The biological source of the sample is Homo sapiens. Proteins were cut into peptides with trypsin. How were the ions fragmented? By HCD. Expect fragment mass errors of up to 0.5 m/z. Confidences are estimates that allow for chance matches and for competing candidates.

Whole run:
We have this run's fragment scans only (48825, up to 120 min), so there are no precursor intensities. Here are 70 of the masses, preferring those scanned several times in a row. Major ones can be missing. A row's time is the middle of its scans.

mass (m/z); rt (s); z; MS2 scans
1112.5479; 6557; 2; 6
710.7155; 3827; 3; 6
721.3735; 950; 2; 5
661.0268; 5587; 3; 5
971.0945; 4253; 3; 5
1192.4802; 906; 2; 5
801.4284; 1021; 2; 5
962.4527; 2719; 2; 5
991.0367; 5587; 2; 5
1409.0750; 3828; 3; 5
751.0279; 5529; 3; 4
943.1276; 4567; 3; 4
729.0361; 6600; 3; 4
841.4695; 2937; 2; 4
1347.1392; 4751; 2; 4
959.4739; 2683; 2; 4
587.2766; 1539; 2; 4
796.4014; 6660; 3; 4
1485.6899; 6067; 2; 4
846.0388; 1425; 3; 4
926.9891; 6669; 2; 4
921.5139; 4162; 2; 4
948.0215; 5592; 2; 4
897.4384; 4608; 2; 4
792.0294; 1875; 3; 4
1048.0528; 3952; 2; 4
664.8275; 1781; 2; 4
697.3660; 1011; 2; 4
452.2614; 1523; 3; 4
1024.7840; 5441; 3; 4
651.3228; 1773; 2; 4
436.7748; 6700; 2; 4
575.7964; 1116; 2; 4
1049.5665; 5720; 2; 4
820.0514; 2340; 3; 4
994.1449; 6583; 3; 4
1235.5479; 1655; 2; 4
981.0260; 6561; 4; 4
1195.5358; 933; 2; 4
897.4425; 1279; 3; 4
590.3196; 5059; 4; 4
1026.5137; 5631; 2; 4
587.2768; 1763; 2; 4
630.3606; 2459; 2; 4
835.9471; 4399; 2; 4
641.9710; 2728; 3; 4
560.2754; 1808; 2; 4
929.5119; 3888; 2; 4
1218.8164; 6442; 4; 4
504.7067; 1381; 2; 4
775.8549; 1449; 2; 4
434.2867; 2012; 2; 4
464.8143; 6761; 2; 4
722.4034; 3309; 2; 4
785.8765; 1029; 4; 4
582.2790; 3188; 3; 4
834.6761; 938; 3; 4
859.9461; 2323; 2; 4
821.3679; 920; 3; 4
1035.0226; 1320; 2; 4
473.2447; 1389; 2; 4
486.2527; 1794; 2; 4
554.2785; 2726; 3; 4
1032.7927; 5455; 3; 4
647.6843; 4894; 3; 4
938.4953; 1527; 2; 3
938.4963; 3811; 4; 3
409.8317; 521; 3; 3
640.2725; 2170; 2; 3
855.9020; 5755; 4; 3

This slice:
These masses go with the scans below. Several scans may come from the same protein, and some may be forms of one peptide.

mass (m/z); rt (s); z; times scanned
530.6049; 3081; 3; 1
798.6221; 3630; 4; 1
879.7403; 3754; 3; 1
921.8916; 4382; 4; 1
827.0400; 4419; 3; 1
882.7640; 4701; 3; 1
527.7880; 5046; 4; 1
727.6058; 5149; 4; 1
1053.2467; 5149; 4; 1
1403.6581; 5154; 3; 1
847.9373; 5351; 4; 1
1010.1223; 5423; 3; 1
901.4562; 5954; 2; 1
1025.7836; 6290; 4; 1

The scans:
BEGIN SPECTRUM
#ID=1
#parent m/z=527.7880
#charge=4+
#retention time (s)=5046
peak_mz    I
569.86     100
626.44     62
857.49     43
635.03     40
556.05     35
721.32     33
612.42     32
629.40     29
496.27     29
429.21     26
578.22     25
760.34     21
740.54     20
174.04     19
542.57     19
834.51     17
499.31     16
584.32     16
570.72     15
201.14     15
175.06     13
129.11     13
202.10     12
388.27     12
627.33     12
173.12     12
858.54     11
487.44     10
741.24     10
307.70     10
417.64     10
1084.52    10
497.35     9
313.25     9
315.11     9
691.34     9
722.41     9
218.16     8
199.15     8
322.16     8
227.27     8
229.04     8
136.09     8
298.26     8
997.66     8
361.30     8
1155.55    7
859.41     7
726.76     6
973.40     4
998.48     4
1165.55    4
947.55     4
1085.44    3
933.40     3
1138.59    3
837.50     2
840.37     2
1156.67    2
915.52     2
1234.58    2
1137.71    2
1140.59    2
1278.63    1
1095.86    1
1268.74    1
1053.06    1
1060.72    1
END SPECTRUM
Candidate sequences:
#1 SRRVDFETFLPMLQAVAK: very strong
Source protein: Myosin light chain 6B (MYL6B, P14649)
Matched peaks: 218.16 y2, 388.27 y4, 629.40 y6, 315.11 y6++, 760.34 y7, 857.49 y8, 429.21 y8++, 499.31 b4, 307.70 b5++, 496.27 b8++, 1138.59 b9, 569.86 b9++, 626.44 b10++, 740.54 b12++, 129.11 y1-H2O, 612.42 y6-NH3, 840.37 y8-NH3, 973.40 b8-H2O, 1234.58 b10-NH3, 858.54 y8 iso1

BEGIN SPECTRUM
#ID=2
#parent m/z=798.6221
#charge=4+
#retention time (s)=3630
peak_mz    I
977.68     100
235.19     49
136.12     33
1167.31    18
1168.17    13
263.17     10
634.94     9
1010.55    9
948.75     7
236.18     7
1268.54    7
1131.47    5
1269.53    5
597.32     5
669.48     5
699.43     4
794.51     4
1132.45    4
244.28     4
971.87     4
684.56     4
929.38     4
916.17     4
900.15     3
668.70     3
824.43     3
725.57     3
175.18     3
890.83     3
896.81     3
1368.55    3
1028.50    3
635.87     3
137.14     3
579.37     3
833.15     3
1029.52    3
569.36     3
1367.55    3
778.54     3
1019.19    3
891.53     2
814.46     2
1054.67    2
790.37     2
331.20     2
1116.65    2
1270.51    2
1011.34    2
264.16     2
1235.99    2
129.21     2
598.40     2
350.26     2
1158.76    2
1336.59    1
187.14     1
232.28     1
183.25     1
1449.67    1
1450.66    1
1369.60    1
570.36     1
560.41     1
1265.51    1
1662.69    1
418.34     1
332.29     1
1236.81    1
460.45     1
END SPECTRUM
Candidate sequences:
#1 YVSGDVTHPQAGAEDALIVHCVDDSGHWGR: strong
Source protein: Chromodomain-helicase-DNA-binding protein 1-like (CHD1L, Q86WJ1)
Matched peaks: 175.18 y1, 699.43 y6, 814.46 y7, 929.38 y8, 1028.50 y9, 1131.47 y10, 1268.54 y11, 634.94 y11++, 1367.55 y12, 684.56 y12++, 833.15 y15++, 1019.19 y19++, 1054.67 y20++, 1167.31 y22++, 263.17 b2, 235.19 a2, 136.12 immonium Y, 1132.45 y10 iso1, 1269.53 y11 iso1

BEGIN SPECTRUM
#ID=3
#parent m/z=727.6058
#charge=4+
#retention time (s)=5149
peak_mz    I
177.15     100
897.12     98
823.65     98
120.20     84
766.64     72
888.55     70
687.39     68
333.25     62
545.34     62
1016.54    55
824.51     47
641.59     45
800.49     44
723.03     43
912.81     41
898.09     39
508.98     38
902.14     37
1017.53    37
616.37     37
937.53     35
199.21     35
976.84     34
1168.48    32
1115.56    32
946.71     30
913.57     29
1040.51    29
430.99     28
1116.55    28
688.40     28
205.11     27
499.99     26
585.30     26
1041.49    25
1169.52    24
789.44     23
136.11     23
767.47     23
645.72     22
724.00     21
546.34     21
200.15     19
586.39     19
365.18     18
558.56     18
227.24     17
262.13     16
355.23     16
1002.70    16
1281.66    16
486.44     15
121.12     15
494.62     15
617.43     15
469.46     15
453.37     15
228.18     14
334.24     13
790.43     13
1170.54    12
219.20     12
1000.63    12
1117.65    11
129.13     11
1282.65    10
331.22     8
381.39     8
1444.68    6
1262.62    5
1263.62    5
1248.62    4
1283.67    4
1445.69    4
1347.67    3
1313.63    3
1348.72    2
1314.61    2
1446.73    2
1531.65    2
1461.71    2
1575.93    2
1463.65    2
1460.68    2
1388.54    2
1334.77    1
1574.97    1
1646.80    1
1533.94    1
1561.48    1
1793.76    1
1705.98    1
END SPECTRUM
Candidate sequences:
#1 GFFTQHAVQVFNSYIQCHLAAPDGTR: strong
Source protein: Exportin-4 (XPO4, Q9C0E2)
Matched peaks: 333.25 y3, 545.34 y5, 616.37 y6, 687.39 y7, 800.49 y8, 937.53 y9, 469.46 y9++, 1040.51 y10, 1168.48 y11, 1281.66 y12, 641.59 y12++, 1444.68 y13, 723.03 y13++, 766.64 y14++, 823.65 y15++, 897.12 y16++, 946.71 y17++, 902.14 y24+++, 205.11 b2, 453.37 b4, 227.24 b4++, 789.44 b7, 888.55 b8, 1016.54 b9, 508.98 b9++, 1115.56 b10, 558.56 b10++, 1262.62 b11, 177.15 a2, 120.20 immonium F, 136.11 immonium Y, 546.34 y5 iso1, 617.43 y6 iso1, 688.40 y7 iso1, 790.43 b7 iso1, 1017.53 b9 iso1, 1116.55 b10 iso1, 1169.52 y11 iso1, 1282.65 y12 iso1, 1445.69 y13 iso1

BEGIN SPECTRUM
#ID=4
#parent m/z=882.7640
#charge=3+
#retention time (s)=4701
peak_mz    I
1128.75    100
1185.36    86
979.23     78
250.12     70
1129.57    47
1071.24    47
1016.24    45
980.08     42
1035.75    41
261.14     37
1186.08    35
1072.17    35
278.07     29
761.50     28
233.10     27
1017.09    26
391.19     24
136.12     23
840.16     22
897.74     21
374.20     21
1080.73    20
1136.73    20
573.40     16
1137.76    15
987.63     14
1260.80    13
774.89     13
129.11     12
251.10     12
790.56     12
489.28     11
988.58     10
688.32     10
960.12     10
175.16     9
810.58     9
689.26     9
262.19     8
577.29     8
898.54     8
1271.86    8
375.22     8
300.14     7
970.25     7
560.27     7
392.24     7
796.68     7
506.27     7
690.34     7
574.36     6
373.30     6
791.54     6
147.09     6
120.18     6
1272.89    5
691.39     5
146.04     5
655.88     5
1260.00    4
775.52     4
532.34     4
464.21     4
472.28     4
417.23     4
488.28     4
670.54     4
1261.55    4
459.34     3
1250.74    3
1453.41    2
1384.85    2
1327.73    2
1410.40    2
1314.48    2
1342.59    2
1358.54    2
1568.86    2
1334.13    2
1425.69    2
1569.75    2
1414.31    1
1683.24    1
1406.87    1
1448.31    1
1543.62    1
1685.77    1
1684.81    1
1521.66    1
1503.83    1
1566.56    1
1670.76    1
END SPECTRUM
Candidate sequences:
#1 NYLDAIYDVTVVYEGKDDGGQRR: very strong
Source protein: 1-acyl-sn-glycerol-3-phosphate acyltransferase epsilon (AGPAT5, Q9NUQ2)
Matched peaks: 175.16 y1, 459.34 y3, 573.40 y5, 688.32 y6, 840.16 y15++, 897.74 y16++, 979.23 y17++, 1035.75 y18++, 1071.24 y19++, 1128.75 y20++, 1185.36 y21++, 278.07 b2, 391.19 b3, 506.27 b4, 577.29 b5, 261.14 b2-NH3, 373.30 b3-H2O, 374.20 b3-NH3, 488.28 b4-H2O, 489.28 b4-NH3, 250.12 a2, 790.56 y14++ or y21+++, 136.12 immonium Y, 375.22 b3-NH3 iso1, 392.24 b3 iso1, 574.36 y5 iso1

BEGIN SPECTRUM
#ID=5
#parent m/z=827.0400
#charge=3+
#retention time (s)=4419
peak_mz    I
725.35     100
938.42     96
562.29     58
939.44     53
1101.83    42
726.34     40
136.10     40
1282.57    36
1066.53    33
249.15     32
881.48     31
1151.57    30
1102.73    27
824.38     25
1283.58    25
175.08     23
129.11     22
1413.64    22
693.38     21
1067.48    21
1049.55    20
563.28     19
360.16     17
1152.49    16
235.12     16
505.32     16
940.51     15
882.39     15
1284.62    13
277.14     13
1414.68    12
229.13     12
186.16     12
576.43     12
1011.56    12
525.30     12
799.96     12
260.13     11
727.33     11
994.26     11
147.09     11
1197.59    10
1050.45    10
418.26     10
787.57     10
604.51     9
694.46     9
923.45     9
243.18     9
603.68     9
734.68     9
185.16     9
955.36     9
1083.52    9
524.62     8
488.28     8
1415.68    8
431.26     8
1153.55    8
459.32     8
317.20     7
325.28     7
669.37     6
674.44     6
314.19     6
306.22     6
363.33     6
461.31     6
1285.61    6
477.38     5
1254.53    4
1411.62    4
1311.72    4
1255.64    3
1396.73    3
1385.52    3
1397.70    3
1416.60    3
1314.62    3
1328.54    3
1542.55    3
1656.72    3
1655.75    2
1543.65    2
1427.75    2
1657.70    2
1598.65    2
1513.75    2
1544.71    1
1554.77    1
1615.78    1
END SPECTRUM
Candidate sequences:
#1 LDMVPHLETDMMQGGVYGSGGER: very strong
Source protein: A-kinase anchor protein 8-like (AKAP8L, Q9ULX6)
Matched peaks: 175.08 y1, 418.26 y4, 505.32 y5, 562.29 y6, 725.35 y7, 363.33 y7++, 824.38 y8, 881.48 y9, 938.42 y10, 1066.53 y11, 1197.59 y12, 1328.54 y13, 1544.71 y15, 674.44 y19+++, 229.13 b2, 360.16 b3, 459.32 b4, 693.38 b6, 1151.57 b10, 576.43 b10++, 1282.57 b11, 1413.64 b12, 1598.65 b14, 799.96 b14++, 1655.75 b15, 488.28 y5-NH3, 1656.72 y16-NH3, 431.26 a4, 136.10 immonium Y, 563.28 y6 iso1, 694.46 b6 iso1, 726.34 y7 iso1, 882.39 y9 iso1, 939.44 y10 iso1, 1067.48 y11 iso1, 1152.49 b10 iso1, 1283.58 b11 iso1, 1414.68 b12 iso1, 1657.70 y16-NH3 iso1

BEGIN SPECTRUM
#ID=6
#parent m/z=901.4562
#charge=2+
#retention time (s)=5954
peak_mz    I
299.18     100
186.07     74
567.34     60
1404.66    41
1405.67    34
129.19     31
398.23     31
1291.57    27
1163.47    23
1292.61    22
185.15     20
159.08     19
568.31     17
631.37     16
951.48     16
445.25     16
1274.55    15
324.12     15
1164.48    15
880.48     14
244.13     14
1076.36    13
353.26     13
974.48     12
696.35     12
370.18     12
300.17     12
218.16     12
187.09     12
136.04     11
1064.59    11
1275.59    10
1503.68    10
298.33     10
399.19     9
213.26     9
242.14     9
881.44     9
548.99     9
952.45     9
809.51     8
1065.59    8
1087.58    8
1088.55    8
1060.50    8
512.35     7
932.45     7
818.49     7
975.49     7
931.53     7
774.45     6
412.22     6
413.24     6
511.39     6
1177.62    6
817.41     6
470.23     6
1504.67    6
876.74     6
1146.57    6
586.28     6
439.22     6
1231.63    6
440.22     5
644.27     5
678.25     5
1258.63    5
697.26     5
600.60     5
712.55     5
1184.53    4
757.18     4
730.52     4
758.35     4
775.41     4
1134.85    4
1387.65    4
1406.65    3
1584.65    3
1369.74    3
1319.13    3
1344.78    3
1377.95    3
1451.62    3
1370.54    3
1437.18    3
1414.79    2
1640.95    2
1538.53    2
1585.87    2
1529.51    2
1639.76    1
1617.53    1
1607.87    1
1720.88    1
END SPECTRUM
Candidate sequences:
#1 ANLVIQCENWWNLAK: strong
Source protein: Exportin-4 (XPO4, Q9C0E2)
Matched peaks: 218.16 y2, 445.25 y4, 631.37 y5, 817.41 y6, 931.53 y7, 1060.50 y8, 1163.47 y9, 1291.57 y10, 1404.66 y11, 1503.68 y12, 186.07 b2, 299.18 b3, 398.23 b4, 511.39 b5, 1584.65 b13, 129.19 y1-H2O, 1146.57 y9-NH3, 1274.55 y10-NH3, 1387.65 y11-NH3, 370.18 a4, 159.08 immonium W, 399.19 b4 iso1, 1164.48 y9 iso1, 1275.59 y10-NH3 iso1, 1292.61 y10 iso1, 1405.67 y11 iso1, 1504.67 y12 iso1

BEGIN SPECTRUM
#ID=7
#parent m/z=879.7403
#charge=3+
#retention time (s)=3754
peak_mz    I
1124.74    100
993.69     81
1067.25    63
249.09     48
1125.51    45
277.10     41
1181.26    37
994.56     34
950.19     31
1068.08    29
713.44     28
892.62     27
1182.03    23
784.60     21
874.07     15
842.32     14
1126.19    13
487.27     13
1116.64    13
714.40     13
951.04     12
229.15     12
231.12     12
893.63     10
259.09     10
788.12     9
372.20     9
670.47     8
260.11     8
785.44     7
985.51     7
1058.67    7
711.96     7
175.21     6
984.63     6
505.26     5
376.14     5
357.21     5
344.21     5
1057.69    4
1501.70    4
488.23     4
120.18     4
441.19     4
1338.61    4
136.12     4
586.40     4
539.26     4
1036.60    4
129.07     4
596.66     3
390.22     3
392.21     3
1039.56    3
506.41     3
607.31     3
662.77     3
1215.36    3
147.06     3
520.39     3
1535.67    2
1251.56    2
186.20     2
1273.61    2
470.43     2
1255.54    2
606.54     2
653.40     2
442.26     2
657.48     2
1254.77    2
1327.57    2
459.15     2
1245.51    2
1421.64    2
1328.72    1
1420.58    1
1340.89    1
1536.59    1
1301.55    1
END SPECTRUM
Candidate sequences:
#1 EFIDFSDTDEVFRGHEPGQAANR: very strong
Source protein: Exportin-4 (XPO4, Q9C0E2)
Matched peaks: 175.21 y1, 713.44 y7, 357.21 y7++, 842.32 y8, 1036.60 y10, 596.66 y11++, 670.47 y12++, 784.60 y14++, 892.62 y16++, 950.19 y17++, 993.69 y18++, 662.77 y18+++, 1067.25 y19++, 1124.74 y20++, 1181.26 y21++, 788.12 y21+++, 277.10 b2, 390.22 b3, 505.26 b4, 984.63 y18-H2O++, 259.09 b2-H2O, 372.20 b3-H2O, 487.27 b4-H2O, 249.09 a2, 874.07 prec-H2O+++, 120.18 immonium F, 488.23 b4-H2O iso1, 714.40 y7 iso1

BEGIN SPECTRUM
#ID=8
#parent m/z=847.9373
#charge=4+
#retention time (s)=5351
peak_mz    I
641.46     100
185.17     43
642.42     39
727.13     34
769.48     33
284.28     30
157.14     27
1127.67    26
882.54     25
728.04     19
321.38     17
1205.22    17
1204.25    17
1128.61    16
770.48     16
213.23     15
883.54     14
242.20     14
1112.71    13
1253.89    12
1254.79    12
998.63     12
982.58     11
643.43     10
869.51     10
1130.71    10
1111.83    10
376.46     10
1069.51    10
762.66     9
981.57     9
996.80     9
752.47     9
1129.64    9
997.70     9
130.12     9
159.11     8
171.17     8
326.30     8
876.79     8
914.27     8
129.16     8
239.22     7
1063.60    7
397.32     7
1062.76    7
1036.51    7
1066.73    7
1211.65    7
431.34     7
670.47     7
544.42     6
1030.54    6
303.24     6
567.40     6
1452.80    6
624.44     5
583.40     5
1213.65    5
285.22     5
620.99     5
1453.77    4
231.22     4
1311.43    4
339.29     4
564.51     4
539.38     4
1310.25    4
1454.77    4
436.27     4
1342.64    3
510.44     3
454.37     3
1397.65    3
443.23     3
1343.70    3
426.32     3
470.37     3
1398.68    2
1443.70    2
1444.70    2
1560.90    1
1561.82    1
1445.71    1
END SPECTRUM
Candidate sequences:
#1 ALVLGGFAHMDTETKQQYWTEVLQPLQQR via the M+1 peak: very strong
Source protein: Exportin-4 (XPO4, Q9C0E2)
Matched peaks: 303.24 y2, 431.34 y3, 544.42 y4, 641.46 y5, 321.38 y5++, 769.48 y6, 882.54 y7, 981.57 y8, 1211.65 y10, 1560.90 y12, 185.17 b2, 284.28 b3, 397.32 b4, 454.37 b5, 1112.71 b11, 1213.65 b12, 1342.64 b13, 1443.70 b14, 1204.25 b21++, 1253.89 b22++, 1310.25 b23++, 624.44 y5-NH3, 752.47 y6-NH3, 436.27 b5-H2O, 1130.71 b20-H2O++, 426.32 a5, 157.14 a2 or y1-H2O, 159.11 immonium W, 642.42 y5 iso1, 770.48 y6 iso1, 883.54 y7 iso1, 1343.70 b13 iso1, 1444.70 b14 iso1, 1561.82 y12 iso1

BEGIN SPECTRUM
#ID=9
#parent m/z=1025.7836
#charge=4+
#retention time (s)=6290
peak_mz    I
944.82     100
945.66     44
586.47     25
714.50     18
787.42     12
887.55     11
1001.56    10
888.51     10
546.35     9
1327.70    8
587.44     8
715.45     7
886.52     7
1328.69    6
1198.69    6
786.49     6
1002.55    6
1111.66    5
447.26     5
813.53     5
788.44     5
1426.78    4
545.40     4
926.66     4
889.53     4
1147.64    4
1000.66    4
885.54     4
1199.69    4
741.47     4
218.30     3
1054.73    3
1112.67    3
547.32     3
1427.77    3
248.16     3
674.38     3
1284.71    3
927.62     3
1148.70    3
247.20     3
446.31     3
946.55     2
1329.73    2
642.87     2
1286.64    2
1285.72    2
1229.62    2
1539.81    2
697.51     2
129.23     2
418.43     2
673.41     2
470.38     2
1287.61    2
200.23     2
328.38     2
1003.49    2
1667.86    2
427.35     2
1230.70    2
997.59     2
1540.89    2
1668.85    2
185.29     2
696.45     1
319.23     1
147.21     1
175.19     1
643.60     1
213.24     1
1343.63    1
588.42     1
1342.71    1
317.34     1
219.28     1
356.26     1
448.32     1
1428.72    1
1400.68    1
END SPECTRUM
Candidate sequences: none found

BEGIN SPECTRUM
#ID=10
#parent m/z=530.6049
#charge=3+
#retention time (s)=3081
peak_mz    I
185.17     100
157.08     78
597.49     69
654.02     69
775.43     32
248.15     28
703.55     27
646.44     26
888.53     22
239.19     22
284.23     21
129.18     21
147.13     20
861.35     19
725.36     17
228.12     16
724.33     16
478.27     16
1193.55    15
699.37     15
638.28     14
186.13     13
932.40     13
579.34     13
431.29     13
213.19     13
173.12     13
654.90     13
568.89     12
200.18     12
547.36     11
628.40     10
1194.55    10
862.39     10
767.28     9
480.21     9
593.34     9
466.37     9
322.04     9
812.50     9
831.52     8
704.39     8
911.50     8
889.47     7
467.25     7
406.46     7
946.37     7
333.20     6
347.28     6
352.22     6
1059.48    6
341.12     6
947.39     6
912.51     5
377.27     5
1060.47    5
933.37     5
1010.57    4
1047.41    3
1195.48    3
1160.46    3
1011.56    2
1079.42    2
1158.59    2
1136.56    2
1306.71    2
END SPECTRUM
Candidate sequences:
#1 ALVLGGFAHMDTETK: very strong
Source protein: Exportin-4 (XPO4, Q9C0E2)
Matched peaks: 147.13 y1, 248.15 y2, 377.27 y3, 478.27 y4, 593.34 y5, 724.33 y6, 861.35 y7, 431.29 y7++, 932.40 y8, 1079.42 y9, 1136.56 y10, 568.89 y10++, 1193.55 y11, 597.49 y11++, 1306.71 y12, 654.02 y12++, 703.55 y13++, 185.17 b2, 284.23 b3, 129.18 y1-H2O, 157.08 a2, 862.39 y7 iso1, 933.37 y8 iso1, 1194.55 y11 iso1

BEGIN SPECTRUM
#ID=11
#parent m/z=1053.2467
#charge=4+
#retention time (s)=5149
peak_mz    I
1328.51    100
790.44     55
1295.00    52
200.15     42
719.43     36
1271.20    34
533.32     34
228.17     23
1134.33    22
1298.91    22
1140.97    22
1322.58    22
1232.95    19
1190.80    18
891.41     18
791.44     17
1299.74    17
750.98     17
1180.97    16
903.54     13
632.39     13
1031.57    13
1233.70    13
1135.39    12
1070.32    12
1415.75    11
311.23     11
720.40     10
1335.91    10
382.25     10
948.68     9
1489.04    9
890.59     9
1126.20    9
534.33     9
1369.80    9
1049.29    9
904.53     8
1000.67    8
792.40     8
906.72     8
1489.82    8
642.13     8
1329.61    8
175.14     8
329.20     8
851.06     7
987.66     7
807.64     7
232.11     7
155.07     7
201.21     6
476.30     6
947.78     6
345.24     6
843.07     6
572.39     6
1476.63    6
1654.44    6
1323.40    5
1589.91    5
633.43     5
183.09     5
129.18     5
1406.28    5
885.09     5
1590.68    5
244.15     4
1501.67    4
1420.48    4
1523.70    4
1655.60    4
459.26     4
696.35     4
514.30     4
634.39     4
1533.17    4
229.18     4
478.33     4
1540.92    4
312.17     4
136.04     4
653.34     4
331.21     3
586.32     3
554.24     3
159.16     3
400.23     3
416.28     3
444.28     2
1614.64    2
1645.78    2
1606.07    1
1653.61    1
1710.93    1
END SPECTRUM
Candidate sequences:
#1 NLTAN[+0.9840]GVASREEEEISELQEDDRDQFSDQLASVGMLGR: weak
#2 NLTANGVASREEEEISELQEDDRDQFSDQLASVGMLGR via the M+1 peak: very weak
#3 NLTANGVASREEEEISELQ[+0.9840]EDDRDQFSDQLASVGMLGR: very weak
Source protein: Exportin-4 (XPO4, Q9C0E2), if the peptide is right
Matched peaks, assuming the first: 175.14 y1, 232.11 y2, 345.24 y3, 476.30 y4, 533.32 y5, 632.39 y6, 719.43 y7, 790.44 y8, 903.54 y9, 1031.57 y10, 1233.70 y12, 890.59 y16++, 1070.32 y19++, 1134.33 y20++, 1190.80 y21++, 1298.91 y23++, 1232.95 y33+++, 1271.20 y34+++, 1295.00 y35+++, 1328.51 y36+++, 228.17 b2, 329.20 b3, 400.23 b4, 572.39 b6, 1501.67 b14, 1415.75 b25++, 1489.04 b26++, 1654.44 b29++, 1140.97 b30+++, 459.26 y4-NH3, 311.23 b3-H2O, 382.25 b4-H2O, 554.24 b6-H2O, 653.34 b7-H2O, 1523.70 b27-H2O++, 200.15 a2, 534.33 y5 iso1, 633.43 y6 iso1, 720.40 y7 iso1, 791.44 y8 iso1, 904.53 y9 iso1

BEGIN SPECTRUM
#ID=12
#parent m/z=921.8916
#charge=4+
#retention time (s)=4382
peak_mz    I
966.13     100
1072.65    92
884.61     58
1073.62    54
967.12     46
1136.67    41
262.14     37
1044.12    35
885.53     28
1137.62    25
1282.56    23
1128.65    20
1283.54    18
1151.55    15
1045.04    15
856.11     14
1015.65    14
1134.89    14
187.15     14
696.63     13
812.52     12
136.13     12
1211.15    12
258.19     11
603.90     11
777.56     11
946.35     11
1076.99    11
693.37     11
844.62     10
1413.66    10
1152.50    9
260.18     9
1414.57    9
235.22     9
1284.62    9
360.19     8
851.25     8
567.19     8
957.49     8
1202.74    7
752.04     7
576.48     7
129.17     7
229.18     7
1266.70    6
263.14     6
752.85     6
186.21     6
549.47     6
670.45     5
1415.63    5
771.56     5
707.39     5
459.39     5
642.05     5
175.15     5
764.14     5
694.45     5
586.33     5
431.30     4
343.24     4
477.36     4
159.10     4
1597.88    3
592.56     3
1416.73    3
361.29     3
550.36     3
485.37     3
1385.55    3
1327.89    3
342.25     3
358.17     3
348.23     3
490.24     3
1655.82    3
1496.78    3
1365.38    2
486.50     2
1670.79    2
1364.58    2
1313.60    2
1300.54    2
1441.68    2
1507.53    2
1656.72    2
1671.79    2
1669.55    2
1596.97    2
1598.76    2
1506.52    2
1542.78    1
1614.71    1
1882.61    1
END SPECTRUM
Against scan 5, the neutral mass is about 1205.44 Da heavier. Shared peaks include scan 5's b2, b3, b6, b10, b10++, b11, b15 and y1. Shifted by that mass, divided by the ion's charge: scan 5's y7++ to 966.13 (y17++ here).
Candidate sequences:
#1 LDMVPHLETDMMQGGVYGSGGERYDSYESCDSR: strong
Source protein: A-kinase anchor protein 8-like (AKAP8L, Q9ULX6)
Matched peaks: 175.15 y1, 262.14 y2, 567.19 y5, 946.35 y8, 812.52 y14++, 856.11 y15++, 884.61 y16++, 966.13 y17++, 1015.65 y18++, 1044.12 y19++, 696.63 y19+++, 1072.65 y20++, 1136.67 y21++, 1496.78 y27++, 229.18 b2, 360.19 b3, 693.37 b6, 1151.55 b10, 576.48 b10++, 1282.56 b11, 642.05 b11++, 707.39 b12++, 771.56 b13++, 1655.82 b15, 342.25 b3-H2O, 431.30 a4, 1413.66 b12 or b26++, 136.13 immonium Y, 694.45 b6 iso1, 1152.50 b10 iso1, 1283.54 b11 iso1, 1656.72 b15 iso1

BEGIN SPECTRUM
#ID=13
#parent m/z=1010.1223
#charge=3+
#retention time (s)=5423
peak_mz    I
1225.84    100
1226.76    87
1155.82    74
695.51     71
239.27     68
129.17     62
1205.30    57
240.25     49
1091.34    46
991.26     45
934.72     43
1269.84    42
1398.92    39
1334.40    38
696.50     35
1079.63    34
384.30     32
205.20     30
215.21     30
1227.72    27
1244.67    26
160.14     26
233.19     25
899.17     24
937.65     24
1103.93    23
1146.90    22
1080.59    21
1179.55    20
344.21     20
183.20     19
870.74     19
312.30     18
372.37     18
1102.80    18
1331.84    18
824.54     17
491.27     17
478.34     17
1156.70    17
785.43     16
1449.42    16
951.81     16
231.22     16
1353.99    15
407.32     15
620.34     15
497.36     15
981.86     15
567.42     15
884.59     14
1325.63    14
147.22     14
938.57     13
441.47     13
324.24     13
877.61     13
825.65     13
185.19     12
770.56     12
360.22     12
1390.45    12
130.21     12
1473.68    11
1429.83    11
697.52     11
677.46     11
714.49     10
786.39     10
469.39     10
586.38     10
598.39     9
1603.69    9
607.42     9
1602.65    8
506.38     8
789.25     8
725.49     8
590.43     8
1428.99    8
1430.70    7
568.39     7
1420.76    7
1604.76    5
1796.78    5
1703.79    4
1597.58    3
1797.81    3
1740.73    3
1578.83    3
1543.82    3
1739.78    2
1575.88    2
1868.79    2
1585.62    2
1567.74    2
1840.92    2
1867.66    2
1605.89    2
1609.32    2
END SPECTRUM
Candidate sequences:
#1 MTEEEVETVLAGHEDSNGCINYEAFLK: strong
Source protein: Myosin light chain 6B (MYL6B, P14649)
Matched peaks: 147.22 y1, 407.32 y3, 478.34 y4, 607.42 y5, 770.56 y6, 884.59 y7, 1473.68 y13, 1602.65 y14, 1796.78 y16, 899.17 y16++, 1867.66 y17, 934.72 y17++, 991.26 y18++, 1091.34 y20++, 1155.82 y21++, 1205.30 y22++, 1269.84 y23++, 1334.40 y24++, 1398.92 y25++, 1449.42 y26++, 233.19 b2, 491.27 b4, 620.34 b5, 129.17 y1-H2O, 590.43 y5-NH3, 1585.62 y14-NH3, 215.21 b2-H2O, 344.21 b3-H2O, 205.20 a2, 870.74 y15++ or b16-H2O++, 1603.69 y14 iso1, 1797.81 y16 iso1, 1868.79 y17 iso1

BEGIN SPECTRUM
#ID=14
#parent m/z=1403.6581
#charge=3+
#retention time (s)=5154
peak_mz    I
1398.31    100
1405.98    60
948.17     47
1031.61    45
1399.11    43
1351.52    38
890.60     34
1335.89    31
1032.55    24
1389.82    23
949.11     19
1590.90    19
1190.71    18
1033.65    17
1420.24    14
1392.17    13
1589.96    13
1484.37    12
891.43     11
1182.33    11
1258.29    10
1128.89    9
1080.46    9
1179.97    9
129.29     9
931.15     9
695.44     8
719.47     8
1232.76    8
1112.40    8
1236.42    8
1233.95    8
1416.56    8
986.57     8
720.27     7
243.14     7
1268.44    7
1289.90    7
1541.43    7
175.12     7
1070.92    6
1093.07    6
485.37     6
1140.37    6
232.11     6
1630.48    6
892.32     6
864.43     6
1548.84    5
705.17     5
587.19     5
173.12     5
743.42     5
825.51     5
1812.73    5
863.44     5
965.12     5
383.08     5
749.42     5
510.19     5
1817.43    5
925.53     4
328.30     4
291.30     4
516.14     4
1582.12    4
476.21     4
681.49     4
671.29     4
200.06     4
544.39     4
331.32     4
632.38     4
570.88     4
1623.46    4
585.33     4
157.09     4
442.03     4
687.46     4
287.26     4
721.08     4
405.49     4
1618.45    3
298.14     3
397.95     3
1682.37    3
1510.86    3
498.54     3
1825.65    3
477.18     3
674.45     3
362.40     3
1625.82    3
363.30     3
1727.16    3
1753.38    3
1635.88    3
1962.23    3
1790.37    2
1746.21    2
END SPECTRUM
Candidate sequences:
#1 NLTANGVASREEEEISELQEDDRDQFSDQLASVGMLGR: strong
Source protein: Exportin-4 (XPO4, Q9C0E2)
Matched peaks: 175.12 y1, 232.11 y2, 173.12 y3++, 476.21 y4, 632.38 y6, 719.47 y7, 1031.61 y10, 890.60 y16++, 948.17 y17++, 1190.71 y21++, 1484.37 y26++, 1548.84 y27++, 1232.76 y33+++, 1351.52 b24++, 1589.96 b28++, 157.09 y1-H2O, 328.30 y3-NH3, 1812.73 b17-NH3, 1405.98 b25-H2O++, 200.06 a2, 1032.55 y10 iso1

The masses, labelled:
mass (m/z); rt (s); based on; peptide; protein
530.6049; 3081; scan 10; ALVLGGFAHMDTETK; XPO4
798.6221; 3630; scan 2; YVSGDVTHPQAGAEDALIVHCVDDSGHWGR; CHD1L
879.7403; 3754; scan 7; EFIDFSDTDEVFRGHEPGQAANR; XPO4
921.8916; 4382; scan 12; LDMVPHLETDMMQGGVYGSGGERYDSYESCDSR; AKAP8L
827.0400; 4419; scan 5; LDMVPHLETDMMQGGVYGSGGER; AKAP8L
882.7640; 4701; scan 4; NYLDAIYDVTVVYEGKDDGGQRR; AGPAT5
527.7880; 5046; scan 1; SRRVDFETFLPMLQAVAK; MYL6B
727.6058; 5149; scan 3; GFFTQHAVQVFNSYIQCHLAAPDGTR; XPO4
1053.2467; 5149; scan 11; NLTAN[+0.9840]GVASREEEEISELQEDDRDQFSDQLASVGMLGR (uncertain); XPO4, if the peptide is right
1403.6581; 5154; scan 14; NLTANGVASREEEEISELQEDDRDQFSDQLASVGMLGR; XPO4
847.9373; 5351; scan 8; ALVLGGFAHMDTETKQQYWTEVLQPLQQR via the M+1 peak; XPO4
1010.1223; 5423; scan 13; MTEEEVETVLAGHEDSNGCINYEAFLK; MYL6B
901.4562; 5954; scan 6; ANLVIQCENWWNLAK; XPO4
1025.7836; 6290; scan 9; no label; -

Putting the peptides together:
- Scans 1 and 13: 2 peptides of Myosin light chain 6B (MYL6B, P14649). These scans cover residues 119-136 and 177-203 of its 208 residues.
- Scans 3, 6, 7, 8, 10 and 14: 6 peptides of Exportin-4 (XPO4, Q9C0E2). These scans cover residues 423-486, 717-731, 754-782 and 925-947 of its 1151 residues. Scan 11 may belong here too.
- Scans 5 and 12: 2 peptides of A-kinase anchor protein 8-like (AKAP8L, Q9ULX6). These scans cover residues 99-131 of its 646 residues.